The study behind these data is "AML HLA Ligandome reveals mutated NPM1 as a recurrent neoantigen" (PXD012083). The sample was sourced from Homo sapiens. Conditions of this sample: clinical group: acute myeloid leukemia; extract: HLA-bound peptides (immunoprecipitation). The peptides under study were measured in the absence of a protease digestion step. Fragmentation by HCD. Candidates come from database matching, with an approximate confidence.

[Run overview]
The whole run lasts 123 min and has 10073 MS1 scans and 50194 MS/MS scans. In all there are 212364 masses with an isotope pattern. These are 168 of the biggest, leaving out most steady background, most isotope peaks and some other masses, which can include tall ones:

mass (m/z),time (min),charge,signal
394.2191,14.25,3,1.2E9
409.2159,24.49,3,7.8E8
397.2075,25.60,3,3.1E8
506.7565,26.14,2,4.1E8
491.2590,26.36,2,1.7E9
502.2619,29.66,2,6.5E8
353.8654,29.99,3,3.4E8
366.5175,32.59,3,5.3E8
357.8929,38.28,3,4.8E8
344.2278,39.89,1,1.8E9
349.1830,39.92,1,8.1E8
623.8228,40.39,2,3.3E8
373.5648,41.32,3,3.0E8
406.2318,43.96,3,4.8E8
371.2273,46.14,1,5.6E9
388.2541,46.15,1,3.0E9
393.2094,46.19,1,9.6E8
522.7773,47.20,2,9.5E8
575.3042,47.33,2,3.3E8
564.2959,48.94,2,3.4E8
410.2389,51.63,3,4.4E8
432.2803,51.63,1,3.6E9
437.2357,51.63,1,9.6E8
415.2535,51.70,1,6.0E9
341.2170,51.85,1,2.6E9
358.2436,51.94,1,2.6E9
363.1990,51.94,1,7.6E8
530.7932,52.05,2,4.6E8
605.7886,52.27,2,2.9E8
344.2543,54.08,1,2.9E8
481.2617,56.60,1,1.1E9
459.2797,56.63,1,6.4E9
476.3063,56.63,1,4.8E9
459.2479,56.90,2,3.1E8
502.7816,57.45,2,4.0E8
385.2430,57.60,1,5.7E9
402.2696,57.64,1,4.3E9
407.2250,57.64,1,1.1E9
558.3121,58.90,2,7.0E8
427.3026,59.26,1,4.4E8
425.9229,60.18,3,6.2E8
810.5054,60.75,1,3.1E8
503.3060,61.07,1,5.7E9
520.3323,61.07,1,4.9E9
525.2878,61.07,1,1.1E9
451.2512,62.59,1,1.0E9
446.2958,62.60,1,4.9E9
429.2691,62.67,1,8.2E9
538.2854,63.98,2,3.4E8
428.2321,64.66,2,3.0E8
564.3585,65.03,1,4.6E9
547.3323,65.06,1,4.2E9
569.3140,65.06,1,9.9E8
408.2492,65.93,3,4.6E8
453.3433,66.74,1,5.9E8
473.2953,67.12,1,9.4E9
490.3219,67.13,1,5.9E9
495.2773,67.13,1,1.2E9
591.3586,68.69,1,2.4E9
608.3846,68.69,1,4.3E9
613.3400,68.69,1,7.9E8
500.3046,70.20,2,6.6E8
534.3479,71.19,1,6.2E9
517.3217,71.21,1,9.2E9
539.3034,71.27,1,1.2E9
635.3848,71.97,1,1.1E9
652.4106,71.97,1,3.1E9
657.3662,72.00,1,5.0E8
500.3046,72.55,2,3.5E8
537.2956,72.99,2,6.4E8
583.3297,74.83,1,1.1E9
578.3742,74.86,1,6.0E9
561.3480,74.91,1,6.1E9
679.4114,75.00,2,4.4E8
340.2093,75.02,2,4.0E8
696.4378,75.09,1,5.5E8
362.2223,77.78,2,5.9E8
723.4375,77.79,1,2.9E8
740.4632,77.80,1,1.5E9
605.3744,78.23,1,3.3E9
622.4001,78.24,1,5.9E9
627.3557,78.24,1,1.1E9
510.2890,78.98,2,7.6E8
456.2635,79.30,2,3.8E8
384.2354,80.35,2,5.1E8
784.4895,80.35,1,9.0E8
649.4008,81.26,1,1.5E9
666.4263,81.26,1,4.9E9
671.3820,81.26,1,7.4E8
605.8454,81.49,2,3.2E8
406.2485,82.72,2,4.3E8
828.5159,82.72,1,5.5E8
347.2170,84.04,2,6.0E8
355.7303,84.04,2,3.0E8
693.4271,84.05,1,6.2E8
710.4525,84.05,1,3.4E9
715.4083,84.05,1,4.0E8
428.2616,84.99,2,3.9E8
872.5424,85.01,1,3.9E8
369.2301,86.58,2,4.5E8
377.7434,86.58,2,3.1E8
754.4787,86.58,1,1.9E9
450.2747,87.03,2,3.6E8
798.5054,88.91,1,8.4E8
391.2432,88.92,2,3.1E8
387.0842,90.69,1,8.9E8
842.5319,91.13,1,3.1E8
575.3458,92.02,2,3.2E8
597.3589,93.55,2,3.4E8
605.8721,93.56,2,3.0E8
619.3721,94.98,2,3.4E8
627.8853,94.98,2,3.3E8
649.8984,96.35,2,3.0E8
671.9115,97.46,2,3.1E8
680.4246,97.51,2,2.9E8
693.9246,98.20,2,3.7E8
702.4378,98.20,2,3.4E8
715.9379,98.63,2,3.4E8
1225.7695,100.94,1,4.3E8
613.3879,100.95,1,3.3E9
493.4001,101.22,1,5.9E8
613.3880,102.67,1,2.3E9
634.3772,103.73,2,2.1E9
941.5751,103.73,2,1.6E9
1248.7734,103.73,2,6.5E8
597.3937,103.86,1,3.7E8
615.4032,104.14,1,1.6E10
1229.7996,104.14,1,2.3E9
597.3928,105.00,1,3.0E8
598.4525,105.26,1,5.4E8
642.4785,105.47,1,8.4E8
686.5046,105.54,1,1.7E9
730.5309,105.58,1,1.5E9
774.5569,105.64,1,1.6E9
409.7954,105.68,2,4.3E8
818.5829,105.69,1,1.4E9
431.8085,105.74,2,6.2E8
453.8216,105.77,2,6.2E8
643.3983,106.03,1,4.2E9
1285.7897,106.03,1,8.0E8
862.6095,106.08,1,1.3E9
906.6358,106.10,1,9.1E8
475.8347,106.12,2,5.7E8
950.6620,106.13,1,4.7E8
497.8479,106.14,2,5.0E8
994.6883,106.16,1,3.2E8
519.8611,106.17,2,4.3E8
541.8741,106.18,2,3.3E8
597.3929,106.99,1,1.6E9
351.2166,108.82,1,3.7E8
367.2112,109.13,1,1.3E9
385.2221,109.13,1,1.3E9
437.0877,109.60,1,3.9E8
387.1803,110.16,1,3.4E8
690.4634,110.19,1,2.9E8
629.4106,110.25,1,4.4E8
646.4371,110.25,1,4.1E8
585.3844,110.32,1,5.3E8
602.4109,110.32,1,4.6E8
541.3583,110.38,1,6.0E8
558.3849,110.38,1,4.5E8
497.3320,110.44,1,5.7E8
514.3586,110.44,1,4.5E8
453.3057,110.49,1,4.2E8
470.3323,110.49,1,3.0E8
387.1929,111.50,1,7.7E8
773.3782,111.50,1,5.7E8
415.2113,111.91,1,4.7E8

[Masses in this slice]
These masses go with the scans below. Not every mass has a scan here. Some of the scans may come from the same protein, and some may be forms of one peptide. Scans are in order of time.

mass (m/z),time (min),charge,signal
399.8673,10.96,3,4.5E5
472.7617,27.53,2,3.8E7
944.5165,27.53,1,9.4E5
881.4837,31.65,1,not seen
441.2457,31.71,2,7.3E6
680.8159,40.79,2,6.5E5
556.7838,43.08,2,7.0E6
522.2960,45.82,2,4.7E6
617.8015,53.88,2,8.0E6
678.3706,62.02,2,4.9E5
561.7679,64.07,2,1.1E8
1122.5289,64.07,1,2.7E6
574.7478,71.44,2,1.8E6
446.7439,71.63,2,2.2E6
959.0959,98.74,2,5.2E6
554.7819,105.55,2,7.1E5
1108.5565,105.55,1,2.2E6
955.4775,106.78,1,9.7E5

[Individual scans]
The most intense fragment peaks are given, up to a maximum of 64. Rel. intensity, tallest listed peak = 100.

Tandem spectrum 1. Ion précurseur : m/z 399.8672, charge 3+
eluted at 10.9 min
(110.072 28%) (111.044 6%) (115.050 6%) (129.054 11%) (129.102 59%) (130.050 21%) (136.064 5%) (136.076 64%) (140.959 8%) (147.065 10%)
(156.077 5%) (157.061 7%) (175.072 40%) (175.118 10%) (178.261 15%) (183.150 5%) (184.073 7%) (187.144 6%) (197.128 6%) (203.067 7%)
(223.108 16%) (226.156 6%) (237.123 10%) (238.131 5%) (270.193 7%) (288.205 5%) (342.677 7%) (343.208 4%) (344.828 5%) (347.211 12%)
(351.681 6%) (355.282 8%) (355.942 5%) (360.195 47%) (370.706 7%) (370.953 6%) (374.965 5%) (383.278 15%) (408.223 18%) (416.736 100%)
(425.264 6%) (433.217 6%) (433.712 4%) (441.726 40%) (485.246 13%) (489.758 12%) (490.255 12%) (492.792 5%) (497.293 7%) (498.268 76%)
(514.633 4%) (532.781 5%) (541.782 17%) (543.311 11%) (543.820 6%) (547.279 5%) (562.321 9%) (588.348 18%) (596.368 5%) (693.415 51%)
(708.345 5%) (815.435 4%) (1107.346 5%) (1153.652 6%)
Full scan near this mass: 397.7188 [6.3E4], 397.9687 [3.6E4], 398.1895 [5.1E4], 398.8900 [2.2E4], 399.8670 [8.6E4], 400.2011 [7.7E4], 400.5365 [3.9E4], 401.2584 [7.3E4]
Labelled peaks: 288.205 = y2 +RL, 425.264 = y3 +H, 562.321 = y4 +H, 416.736 = y7++ +GGR, 498.268 = y8++ +Y, 541.782 = y9++ +S, 203.067 = b2 +DS, 270.193 = y2-H2O, 815.435 = y7-NH3, 408.223 = y7-NH3++, 489.758 = y8-NH3++, 532.781 = y9-H2O++, 175.072 = a2, 115.050 = int GG, 110.072 = immonium H, 136.076 = immonium Y, 490.255 = y8-NH3++ iso1
Assignment: DSYGGRHHRL
Confidence: firm, 99%

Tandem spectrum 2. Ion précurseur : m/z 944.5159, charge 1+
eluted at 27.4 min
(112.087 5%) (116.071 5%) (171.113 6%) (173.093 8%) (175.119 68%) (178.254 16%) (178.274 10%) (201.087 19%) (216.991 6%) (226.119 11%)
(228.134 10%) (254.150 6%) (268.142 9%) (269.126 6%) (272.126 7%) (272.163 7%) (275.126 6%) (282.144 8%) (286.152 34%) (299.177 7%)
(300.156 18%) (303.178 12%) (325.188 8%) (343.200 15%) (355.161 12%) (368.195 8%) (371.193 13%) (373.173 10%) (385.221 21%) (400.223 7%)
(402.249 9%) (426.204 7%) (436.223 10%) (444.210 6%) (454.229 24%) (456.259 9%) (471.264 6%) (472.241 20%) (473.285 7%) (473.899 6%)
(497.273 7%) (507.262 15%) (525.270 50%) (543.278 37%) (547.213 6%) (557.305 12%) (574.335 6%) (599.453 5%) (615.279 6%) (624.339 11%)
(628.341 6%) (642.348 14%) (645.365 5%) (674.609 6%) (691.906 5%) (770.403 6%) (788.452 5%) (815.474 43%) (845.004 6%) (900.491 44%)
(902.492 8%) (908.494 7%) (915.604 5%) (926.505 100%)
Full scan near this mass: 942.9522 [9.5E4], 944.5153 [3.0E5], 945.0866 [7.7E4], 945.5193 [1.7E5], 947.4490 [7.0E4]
Labelled peaks: 175.119 = y1 +R, 303.178 = y2 +Q, 402.249 = y3 +V, 473.285 = y4 +A, 574.335 = y5 +T, 645.365 = y6 +A, 815.474 = y8 +AV, 201.087 = b2 +EA, 300.156 = b3 +V, 371.193 = b4 +A, 472.241 = b5 +T, 543.278 = b6 +A, 642.348 = b7 +V, 770.403 = b8 +Q, 456.259 = y4-NH3, 557.305 = y5-NH3, 628.341 = y6-NH3, 454.229 = b5-H2O, 525.270 = b6-H2O, 624.339 = b7-H2O, 173.093 = a2, 272.163 = a3, 343.200 = a4, 926.505 = prec-H2O, 171.113 = int AV, 228.134 = int VQ, 400.223 = int TAVQ, 112.087 = immonium R-NH3
Assignment: EAVATAVQR
Confidence: firm, 99%

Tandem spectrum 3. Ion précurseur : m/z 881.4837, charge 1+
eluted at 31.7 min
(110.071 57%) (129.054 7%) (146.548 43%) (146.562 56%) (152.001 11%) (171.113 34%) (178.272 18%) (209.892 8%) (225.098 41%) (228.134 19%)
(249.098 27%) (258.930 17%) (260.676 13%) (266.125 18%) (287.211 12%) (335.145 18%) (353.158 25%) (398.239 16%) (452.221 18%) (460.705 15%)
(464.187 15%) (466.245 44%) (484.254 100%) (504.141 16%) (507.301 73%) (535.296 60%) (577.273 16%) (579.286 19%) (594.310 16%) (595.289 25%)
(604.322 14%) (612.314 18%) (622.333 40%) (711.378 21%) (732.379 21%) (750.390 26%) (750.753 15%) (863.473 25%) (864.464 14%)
Labelled peaks: 484.254 = y4, 612.314 = y5 +Q, 711.378 = y6 +V, 171.113 = b2 +AV, 398.239 = b4 +VQ, 535.296 = b5 +H, 622.333 = b6 +S, 750.390 = b7 +Q, 466.245 = y4-H2O, 594.310 = y5-H2O, 595.289 = y5-NH3, 604.322 = b6-H2O, 732.379 = b7-H2O, 507.301 = a5, 863.473 = prec-H2O, 864.464 = prec-NH3, 225.098 = int HS, 228.134 = int VQ, 266.125 = int QH, 335.145 = int QHS-H2O, 353.158 = int QHS, 110.071 = immonium H
Assignment: AVVQHSQL
Confidence: firm, 99%

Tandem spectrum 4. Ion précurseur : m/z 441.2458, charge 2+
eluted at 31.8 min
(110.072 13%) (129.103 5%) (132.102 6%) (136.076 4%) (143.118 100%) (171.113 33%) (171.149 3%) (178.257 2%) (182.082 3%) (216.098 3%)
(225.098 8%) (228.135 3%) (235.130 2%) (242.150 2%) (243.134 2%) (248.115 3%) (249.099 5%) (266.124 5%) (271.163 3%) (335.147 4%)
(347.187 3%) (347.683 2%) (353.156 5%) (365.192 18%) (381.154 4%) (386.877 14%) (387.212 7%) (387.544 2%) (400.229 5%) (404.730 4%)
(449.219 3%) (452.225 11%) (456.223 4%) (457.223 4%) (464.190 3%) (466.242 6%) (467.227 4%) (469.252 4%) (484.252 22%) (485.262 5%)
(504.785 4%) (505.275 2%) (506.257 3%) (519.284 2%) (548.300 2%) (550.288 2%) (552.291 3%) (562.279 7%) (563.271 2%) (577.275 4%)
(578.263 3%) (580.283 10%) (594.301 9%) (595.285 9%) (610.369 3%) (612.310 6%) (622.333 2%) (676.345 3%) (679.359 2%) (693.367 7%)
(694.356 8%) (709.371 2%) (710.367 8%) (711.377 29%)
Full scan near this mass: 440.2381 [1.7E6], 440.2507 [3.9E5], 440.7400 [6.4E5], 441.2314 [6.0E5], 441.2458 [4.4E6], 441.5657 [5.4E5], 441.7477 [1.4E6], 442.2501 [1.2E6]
The same neutral mass as scan 3, at another charge and at about the same time. Shared peaks include scan 3's b2, b6, y4, y5 and y6.
Labelled peaks: 132.102 = y1 +L, 484.252 = y4 +HSQ, 612.310 = y5 +Q, 711.377 = y6 +V, 171.113 = b2 +AV, 622.333 = b6, 242.150 = y2-H2O, 243.134 = y2-NH3, 466.242 = y4-H2O, 467.227 = y4-NH3, 594.301 = y5-H2O, 595.285 = y5-NH3, 693.367 = y6-H2O, 694.356 = y6-NH3, 347.683 = y6-NH3++, 143.118 = a2, 216.098 = int SQ, 225.098 = int HS, 228.135 = int VQ, 266.124 = int QH, 335.147 = int QHS-H2O, 353.156 = int QHS, 365.192 = int VQH, 452.225 = int VQHS, 110.072 = immonium H
Assignment: AVVQHSQL
Confidence: firm, 99%

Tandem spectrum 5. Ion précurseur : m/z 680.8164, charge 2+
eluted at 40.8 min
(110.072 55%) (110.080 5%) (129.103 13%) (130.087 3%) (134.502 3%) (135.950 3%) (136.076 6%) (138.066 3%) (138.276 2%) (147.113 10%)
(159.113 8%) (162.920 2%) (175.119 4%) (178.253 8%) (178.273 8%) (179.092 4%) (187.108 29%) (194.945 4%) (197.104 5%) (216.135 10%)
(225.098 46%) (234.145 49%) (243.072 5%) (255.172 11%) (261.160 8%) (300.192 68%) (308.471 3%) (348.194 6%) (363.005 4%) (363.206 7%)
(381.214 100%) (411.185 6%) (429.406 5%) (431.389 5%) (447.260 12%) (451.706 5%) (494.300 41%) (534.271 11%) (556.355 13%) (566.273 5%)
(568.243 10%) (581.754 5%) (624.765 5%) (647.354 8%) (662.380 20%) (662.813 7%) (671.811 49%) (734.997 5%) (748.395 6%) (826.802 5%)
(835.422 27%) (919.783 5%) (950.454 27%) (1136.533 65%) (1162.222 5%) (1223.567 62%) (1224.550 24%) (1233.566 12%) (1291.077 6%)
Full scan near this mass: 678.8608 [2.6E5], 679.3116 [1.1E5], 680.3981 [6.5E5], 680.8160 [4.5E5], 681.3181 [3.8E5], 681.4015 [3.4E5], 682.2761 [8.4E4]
Labelled peaks: 175.119 = y1 +R, 647.354 = y6, 748.395 = y7 +T, 835.422 = y8 +S, 950.454 = y9 +D, 1136.533 = y10 +W, 1223.567 = y11 +S, 225.098 = b2 +HS, 197.104 = a2, 671.811 = prec-H2O++, 110.072 = immonium H
Assignment: HSWDSTISGSQR
Confidence: firm, 99%

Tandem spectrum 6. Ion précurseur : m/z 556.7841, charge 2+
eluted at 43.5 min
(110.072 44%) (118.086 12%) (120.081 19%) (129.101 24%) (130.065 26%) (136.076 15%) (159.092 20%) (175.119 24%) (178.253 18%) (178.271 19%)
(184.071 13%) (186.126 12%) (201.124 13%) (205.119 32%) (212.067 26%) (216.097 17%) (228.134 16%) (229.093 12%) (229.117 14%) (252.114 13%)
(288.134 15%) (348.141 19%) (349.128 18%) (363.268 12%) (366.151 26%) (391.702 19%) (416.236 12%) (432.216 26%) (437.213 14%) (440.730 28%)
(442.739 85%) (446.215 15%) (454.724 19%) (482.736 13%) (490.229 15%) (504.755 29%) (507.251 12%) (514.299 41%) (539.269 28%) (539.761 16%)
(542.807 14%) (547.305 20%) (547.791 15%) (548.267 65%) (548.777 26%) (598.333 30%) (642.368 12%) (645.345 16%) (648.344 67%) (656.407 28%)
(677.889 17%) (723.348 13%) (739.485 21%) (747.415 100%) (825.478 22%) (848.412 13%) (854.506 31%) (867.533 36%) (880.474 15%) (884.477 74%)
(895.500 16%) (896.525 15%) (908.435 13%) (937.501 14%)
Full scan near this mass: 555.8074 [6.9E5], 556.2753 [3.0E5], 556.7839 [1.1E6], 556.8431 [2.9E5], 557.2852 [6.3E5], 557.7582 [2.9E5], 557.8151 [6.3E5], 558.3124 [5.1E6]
Labelled peaks: 118.086 = y1 +V, 205.119 = y2 +S, 648.344 = y5 +RTW, 747.415 = y6 +V, 884.477 = y7 +H, 442.739 = y7++, 229.093 = b2 +NN, 366.151 = b3 +H, 908.435 = b7, 454.724 = b7++, 212.067 = b2-NH3, 348.141 = b3-H2O, 349.128 = b3-NH3, 446.215 = b7-NH3++, 548.267 = prec-NH3++, 288.134 = int TW, 110.072 = immonium H, 159.092 = immonium W
Assignment: NNHVRTWSV
Confidence: firm, 99%

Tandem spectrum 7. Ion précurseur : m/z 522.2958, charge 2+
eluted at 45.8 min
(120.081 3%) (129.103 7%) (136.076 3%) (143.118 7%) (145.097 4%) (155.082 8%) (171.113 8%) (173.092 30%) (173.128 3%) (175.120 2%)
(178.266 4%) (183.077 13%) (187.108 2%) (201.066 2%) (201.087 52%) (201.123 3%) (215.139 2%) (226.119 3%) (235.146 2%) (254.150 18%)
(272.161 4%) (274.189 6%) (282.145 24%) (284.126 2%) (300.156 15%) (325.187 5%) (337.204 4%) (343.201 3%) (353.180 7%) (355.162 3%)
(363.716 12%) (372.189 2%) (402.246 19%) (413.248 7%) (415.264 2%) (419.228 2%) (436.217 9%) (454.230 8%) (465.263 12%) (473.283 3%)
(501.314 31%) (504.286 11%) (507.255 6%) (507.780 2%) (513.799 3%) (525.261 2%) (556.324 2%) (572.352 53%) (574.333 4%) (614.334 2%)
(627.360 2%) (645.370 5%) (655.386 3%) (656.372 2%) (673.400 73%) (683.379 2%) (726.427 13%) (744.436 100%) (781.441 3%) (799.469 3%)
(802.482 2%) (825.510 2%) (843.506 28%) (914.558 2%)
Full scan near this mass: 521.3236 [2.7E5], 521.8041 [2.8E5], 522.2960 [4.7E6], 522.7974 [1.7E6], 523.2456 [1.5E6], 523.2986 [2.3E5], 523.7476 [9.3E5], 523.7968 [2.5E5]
Compared with scan 2, the neutral mass is about 99.07 Da heavier. The peaks in common include scan 2's b2 and b3. Shifted by that mass: that scan's y1 to 274.189 (y2 here), y2 to 402.246 (y3 here), y3 to 501.314 (y4 here), y4 to 572.352 (y5 here), y5 to 673.400 (y6 here).
Labelled peaks: 274.189 = y2 +RV, 402.246 = y3 +Q, 501.314 = y4 +V, 572.352 = y5 +A, 673.400 = y6 +T, 337.204 = y6++, 744.436 = y7 +A, 843.506 = y8 +V, 201.087 = b2 +EA, 300.156 = b3 +V, 655.386 = y6-H2O, 656.372 = y6-NH3, 726.427 = y7-H2O, 363.716 = y7-H2O++, 413.248 = y8-H2O++, 183.077 = b2-H2O, 282.145 = b3-H2O, 353.180 = b4-H2O, 454.230 = b5-H2O, 173.092 = a2, 272.161 = a3, 143.118 = int AV-CO, 171.113 = int AV
Assignment: EAVATAVQRV
Confidence: firm, 99%

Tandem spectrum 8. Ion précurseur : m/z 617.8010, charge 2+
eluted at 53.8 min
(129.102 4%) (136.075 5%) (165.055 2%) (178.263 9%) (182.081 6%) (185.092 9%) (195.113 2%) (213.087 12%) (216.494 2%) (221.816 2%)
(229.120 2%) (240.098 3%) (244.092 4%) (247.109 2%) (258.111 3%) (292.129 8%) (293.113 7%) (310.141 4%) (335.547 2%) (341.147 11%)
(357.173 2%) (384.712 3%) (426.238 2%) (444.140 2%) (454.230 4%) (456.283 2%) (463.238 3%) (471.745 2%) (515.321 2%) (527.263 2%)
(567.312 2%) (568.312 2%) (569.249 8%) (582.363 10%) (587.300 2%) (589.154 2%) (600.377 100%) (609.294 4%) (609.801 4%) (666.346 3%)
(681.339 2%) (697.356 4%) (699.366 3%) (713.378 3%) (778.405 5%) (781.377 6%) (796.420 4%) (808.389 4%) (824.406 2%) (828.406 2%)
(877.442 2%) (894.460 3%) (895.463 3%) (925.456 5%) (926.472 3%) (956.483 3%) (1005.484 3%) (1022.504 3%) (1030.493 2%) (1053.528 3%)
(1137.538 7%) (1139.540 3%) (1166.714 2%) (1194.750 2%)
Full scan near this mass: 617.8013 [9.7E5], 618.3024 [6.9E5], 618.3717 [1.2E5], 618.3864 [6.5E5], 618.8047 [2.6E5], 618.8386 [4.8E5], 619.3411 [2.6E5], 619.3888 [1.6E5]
Labelled peaks: 182.081 = y1 +Y, 310.141 = y2 +Q, 666.346 = y5 +KVE, 781.377 = y6 +D, 894.460 = y7 +L, 1022.504 = y8 +Q, 1137.538 = y9 +D, 213.087 = b2 +PD, 341.147 = b3 +Q, 454.230 = b4 +L, 569.249 = b5 +D, 697.356 = b6 +K, 796.420 = b7 +V, 925.456 = b8 +E, 463.238 = b8++, 1053.528 = b9 +Q, 527.263 = b9++, 292.129 = y2-H2O, 293.113 = y2-NH3, 877.442 = y7-NH3, 1005.484 = y8-NH3, 778.405 = b7-H2O, 185.092 = a2, 426.238 = a4, 609.294 = prec-NH3++, 456.283 = int LDKV, 136.075 = immonium Y, 609.801 = prec-NH3++ iso1, 895.463 = y7 iso1
Assignment: PDQLDKVEQY
Confidence: firm, 99%

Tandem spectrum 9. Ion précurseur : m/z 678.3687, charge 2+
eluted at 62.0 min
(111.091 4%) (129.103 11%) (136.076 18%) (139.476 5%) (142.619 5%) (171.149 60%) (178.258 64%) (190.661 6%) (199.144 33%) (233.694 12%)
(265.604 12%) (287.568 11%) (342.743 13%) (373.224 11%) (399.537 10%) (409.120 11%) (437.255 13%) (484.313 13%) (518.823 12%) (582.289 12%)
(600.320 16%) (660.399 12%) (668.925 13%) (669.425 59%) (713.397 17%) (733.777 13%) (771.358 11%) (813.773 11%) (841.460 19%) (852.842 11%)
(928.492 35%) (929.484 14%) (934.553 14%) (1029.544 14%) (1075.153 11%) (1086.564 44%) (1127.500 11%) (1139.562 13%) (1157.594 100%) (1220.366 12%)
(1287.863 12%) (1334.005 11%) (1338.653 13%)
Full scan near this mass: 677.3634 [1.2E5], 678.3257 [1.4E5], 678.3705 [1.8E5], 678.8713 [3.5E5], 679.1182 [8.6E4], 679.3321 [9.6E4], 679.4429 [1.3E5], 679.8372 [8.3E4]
Labelled peaks: 437.255 = y3 +VYR, 600.320 = y4 +Y, 713.397 = y5 +L, 841.460 = y6 +Q, 928.492 = y7 +S, 1029.544 = y8 +T, 1086.564 = y9 +G, 1157.594 = y10 +A, 199.144 = b2 +VV, 1139.562 = y10-H2O, 171.149 = a2, 136.076 = immonium Y
Assignment: VVAGTSQLYVYR
Confidence: firm, 99%

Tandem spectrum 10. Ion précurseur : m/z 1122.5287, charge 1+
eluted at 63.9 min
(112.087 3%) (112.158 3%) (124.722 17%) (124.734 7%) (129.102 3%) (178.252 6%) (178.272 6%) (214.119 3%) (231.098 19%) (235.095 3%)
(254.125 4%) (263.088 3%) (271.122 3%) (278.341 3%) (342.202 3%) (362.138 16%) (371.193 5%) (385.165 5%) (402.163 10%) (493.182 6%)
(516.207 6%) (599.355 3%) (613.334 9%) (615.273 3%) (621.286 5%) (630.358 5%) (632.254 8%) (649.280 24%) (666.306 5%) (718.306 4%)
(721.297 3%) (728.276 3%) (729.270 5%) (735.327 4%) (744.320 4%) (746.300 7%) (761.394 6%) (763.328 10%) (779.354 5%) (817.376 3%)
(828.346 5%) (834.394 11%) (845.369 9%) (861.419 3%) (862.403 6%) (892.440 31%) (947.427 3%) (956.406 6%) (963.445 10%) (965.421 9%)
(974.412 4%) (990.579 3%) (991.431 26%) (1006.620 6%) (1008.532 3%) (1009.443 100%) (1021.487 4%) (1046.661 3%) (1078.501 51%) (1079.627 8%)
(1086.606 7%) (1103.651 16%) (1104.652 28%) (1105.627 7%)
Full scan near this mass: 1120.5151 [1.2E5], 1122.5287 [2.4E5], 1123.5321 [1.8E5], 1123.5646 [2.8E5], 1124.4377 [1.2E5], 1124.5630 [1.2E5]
Labelled peaks: 630.358 = y5, 761.394 = y6 +M, 892.440 = y7 +M, 1021.487 = y8 +E, 231.098 = b2 +TE, 362.138 = b3 +M, 493.182 = b4 +M, 649.280 = b5 +R, 763.328 = b6 +N, 862.403 = b7 +V, 991.431 = b8 +E, 342.202 = y3-H2O, 613.334 = y5-NH3, 632.254 = b5-NH3, 746.300 = b6-NH3, 845.369 = b7-NH3, 974.412 = b8-NH3, 621.286 = a5, 735.327 = a6, 834.394 = a7, 963.445 = a8, 112.087 = immonium R-NH3
Assignment: TEMMRNVEL
Confidence: firm, 99%

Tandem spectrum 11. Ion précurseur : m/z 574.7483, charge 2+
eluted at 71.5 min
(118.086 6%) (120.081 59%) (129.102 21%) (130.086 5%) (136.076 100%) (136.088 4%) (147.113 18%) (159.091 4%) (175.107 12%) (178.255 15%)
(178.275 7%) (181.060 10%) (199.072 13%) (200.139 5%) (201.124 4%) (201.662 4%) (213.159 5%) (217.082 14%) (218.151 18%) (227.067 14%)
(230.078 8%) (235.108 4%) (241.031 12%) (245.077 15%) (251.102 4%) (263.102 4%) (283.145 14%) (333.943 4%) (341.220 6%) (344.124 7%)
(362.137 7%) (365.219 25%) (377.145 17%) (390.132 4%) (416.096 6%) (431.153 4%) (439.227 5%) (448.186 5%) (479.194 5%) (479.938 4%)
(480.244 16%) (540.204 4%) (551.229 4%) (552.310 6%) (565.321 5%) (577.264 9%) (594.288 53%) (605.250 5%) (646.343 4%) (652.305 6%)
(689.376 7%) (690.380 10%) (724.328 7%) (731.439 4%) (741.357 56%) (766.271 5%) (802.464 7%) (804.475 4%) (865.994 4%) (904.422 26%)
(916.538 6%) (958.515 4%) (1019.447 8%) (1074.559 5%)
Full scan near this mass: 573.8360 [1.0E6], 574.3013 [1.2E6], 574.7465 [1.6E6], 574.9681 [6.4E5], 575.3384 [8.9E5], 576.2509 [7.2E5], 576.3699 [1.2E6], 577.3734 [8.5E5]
Labelled peaks: 147.113 = y1 +K, 218.151 = y2 +A, 365.219 = y3 +F, 480.244 = y4 +D, 594.288 = y5 +N, 741.357 = y6 +F, 904.422 = y7 +Y, 1019.447 = y8 +D, 245.077 = b2 +ED, 129.102 = y1-H2O, 130.086 = y1-NH3, 200.139 = y2-H2O, 201.124 = y2-NH3, 577.264 = y5-NH3, 724.328 = y6-NH3, 227.067 = b2-H2O, 390.132 = b3-H2O, 766.271 = b6-H2O, 217.082 = a2, 230.078 = int ND, 235.108 = int DF-CO, 263.102 = int DF, 377.145 = int FND, 448.186 = int NDFA, 120.081 = immonium F, 136.076 = immonium Y
Assignment: EDYFNDFAK
Confidence: firm, 99%

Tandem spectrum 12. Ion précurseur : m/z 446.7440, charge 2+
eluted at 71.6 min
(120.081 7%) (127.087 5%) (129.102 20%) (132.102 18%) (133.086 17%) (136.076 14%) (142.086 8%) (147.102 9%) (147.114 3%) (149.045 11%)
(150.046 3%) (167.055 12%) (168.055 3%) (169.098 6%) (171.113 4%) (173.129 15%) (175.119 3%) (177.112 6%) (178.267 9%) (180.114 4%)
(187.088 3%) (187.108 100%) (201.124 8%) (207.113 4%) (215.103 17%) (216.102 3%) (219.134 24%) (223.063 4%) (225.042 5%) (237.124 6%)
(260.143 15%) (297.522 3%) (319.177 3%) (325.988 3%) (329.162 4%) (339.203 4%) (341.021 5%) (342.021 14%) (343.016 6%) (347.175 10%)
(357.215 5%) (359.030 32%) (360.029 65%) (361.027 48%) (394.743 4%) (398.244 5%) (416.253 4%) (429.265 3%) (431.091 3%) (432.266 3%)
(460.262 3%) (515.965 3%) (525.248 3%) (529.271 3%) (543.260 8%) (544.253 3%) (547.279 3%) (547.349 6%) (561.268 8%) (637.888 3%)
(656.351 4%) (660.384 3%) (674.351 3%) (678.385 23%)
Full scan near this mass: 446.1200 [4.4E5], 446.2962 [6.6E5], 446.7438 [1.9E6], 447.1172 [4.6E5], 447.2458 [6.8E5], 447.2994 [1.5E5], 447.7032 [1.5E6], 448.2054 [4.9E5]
Labelled peaks: 132.102 = y1 +L, 219.134 = y2 +S, 547.349 = y5 +KSI, 678.385 = y6 +M, 215.103 = b2 +DV, 561.268 = b5 +MKS, 674.351 = b6 +I, 201.124 = y2-H2O, 660.384 = y6-H2O, 543.260 = b5-H2O, 656.351 = b6-H2O, 187.108 = a2, 329.162 = int MKS-H2O, 347.175 = int MKS, 416.253 = int KSIS, 460.262 = int MKSI
Assignment: DVMKSISL
Confidence: firm, 99%

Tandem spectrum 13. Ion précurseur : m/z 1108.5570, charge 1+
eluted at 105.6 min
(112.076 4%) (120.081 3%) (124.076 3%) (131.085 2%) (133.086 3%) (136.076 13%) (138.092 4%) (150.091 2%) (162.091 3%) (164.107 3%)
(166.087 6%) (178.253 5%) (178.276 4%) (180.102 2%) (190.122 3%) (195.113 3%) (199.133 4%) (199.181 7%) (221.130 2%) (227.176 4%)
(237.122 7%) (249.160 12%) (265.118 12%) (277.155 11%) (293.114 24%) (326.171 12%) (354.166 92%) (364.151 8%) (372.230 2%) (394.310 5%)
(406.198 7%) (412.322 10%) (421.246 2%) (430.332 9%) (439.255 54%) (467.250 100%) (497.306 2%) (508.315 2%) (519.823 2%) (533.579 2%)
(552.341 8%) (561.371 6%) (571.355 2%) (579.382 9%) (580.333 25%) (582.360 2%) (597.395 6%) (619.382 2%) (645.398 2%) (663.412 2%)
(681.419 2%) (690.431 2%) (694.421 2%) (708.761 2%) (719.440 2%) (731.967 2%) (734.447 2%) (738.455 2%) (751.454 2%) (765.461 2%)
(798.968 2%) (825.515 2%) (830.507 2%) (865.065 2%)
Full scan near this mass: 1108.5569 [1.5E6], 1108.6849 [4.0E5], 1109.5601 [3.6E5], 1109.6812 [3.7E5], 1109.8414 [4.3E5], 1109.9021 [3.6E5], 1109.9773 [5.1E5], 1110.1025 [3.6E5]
Labelled peaks: 166.087 = y1 +F, 237.122 = y2 +A, 354.166 = b3 +(pyro)-QEL, 467.250 = b4 +L, 580.333 = b5 +I, 326.171 = a3, 439.255 = a4, 552.341 = a5, 199.181 = int LL-CO, 227.176 = int LL, 249.160 = int IY-CO, 265.118 = int YE-CO, 277.155 = int IY, 293.114 = int YE, 364.151 = int YEA, 406.198 = int IYE, 120.081 = immonium F, 136.076 = immonium Y
Assignment: (pyro)-QELLIYEAF
Confidence: firm, 99%

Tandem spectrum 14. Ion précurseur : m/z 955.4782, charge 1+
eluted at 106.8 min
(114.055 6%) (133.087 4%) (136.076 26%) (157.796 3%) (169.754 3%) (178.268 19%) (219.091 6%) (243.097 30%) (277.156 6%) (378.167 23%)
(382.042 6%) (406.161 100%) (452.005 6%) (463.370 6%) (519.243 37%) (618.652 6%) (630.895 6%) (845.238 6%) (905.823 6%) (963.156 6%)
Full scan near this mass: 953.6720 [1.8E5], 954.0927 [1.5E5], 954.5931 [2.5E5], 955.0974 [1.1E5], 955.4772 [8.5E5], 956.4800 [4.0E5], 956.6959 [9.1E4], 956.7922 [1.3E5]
Labelled peaks: 114.055 = b1 +(ac)-A, 243.097 = b2 +E, 406.161 = b3 +Y, 519.243 = b4 +L, 378.167 = a3, 277.156 = int YL, 136.076 = immonium Y
Assignment: (ac)-AEYLASIF
Confidence: fair, 80%
Alternative assignments: (ac)-AEYLASLF, speculative, 15%
Leucine and isoleucine cannot be told apart here.

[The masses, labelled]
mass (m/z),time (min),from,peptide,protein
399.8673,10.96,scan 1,DSYGGRHHRL,CPSF1
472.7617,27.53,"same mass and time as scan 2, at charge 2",EAVATAVQR,EXOC3
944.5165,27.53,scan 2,EAVATAVQR,EXOC3
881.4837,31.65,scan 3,AVVQHSQL,EXOC3
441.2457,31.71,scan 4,AVVQHSQL,EXOC3
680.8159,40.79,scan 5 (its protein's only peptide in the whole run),HSWDSTISGSQR,RIPK2 (rests on one peptide)
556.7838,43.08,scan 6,NNHVRTWSV,SHKBP1
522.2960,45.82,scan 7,EAVATAVQRV,EXOC3
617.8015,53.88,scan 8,PDQLDKVEQY,EXOC3
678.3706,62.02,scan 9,VVAGTSQLYVYR,CPSF1
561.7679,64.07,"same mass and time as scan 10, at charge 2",TEMMRNVEL,EXOC3
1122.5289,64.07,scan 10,TEMMRNVEL,EXOC3
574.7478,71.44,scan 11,EDYFNDFAK,EXOC3
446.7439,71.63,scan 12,DVMKSISL,CPSF1
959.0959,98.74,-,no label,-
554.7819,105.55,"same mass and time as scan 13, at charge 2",(pyro)-QELLIYEAF,CPSF1
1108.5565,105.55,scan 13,(pyro)-QELLIYEAF,CPSF1
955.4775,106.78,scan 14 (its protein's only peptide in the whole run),(ac)-AEYLASIF (I or L uncertain),U2AF1 (or a close relative) (rests on one peptide)

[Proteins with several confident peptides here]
- Scans 1, 9, 12 and 13: 4 peptides of Cleavage and polyadenylation specificity factor subunit 1 (CPSF1, Q10570). These scans cover residues 31-42, 673-682, 869-877 and 1226-1233 of its 1443 residues.
- Scans 2, 3, 4, 7, 8, 10 and 11: 6 peptides of Exocyst complex component 3 (EXOC3, O60645). These scans cover residues 7-16, 23-32, 102-109, 350-358 and 577-585 of its 745 residues.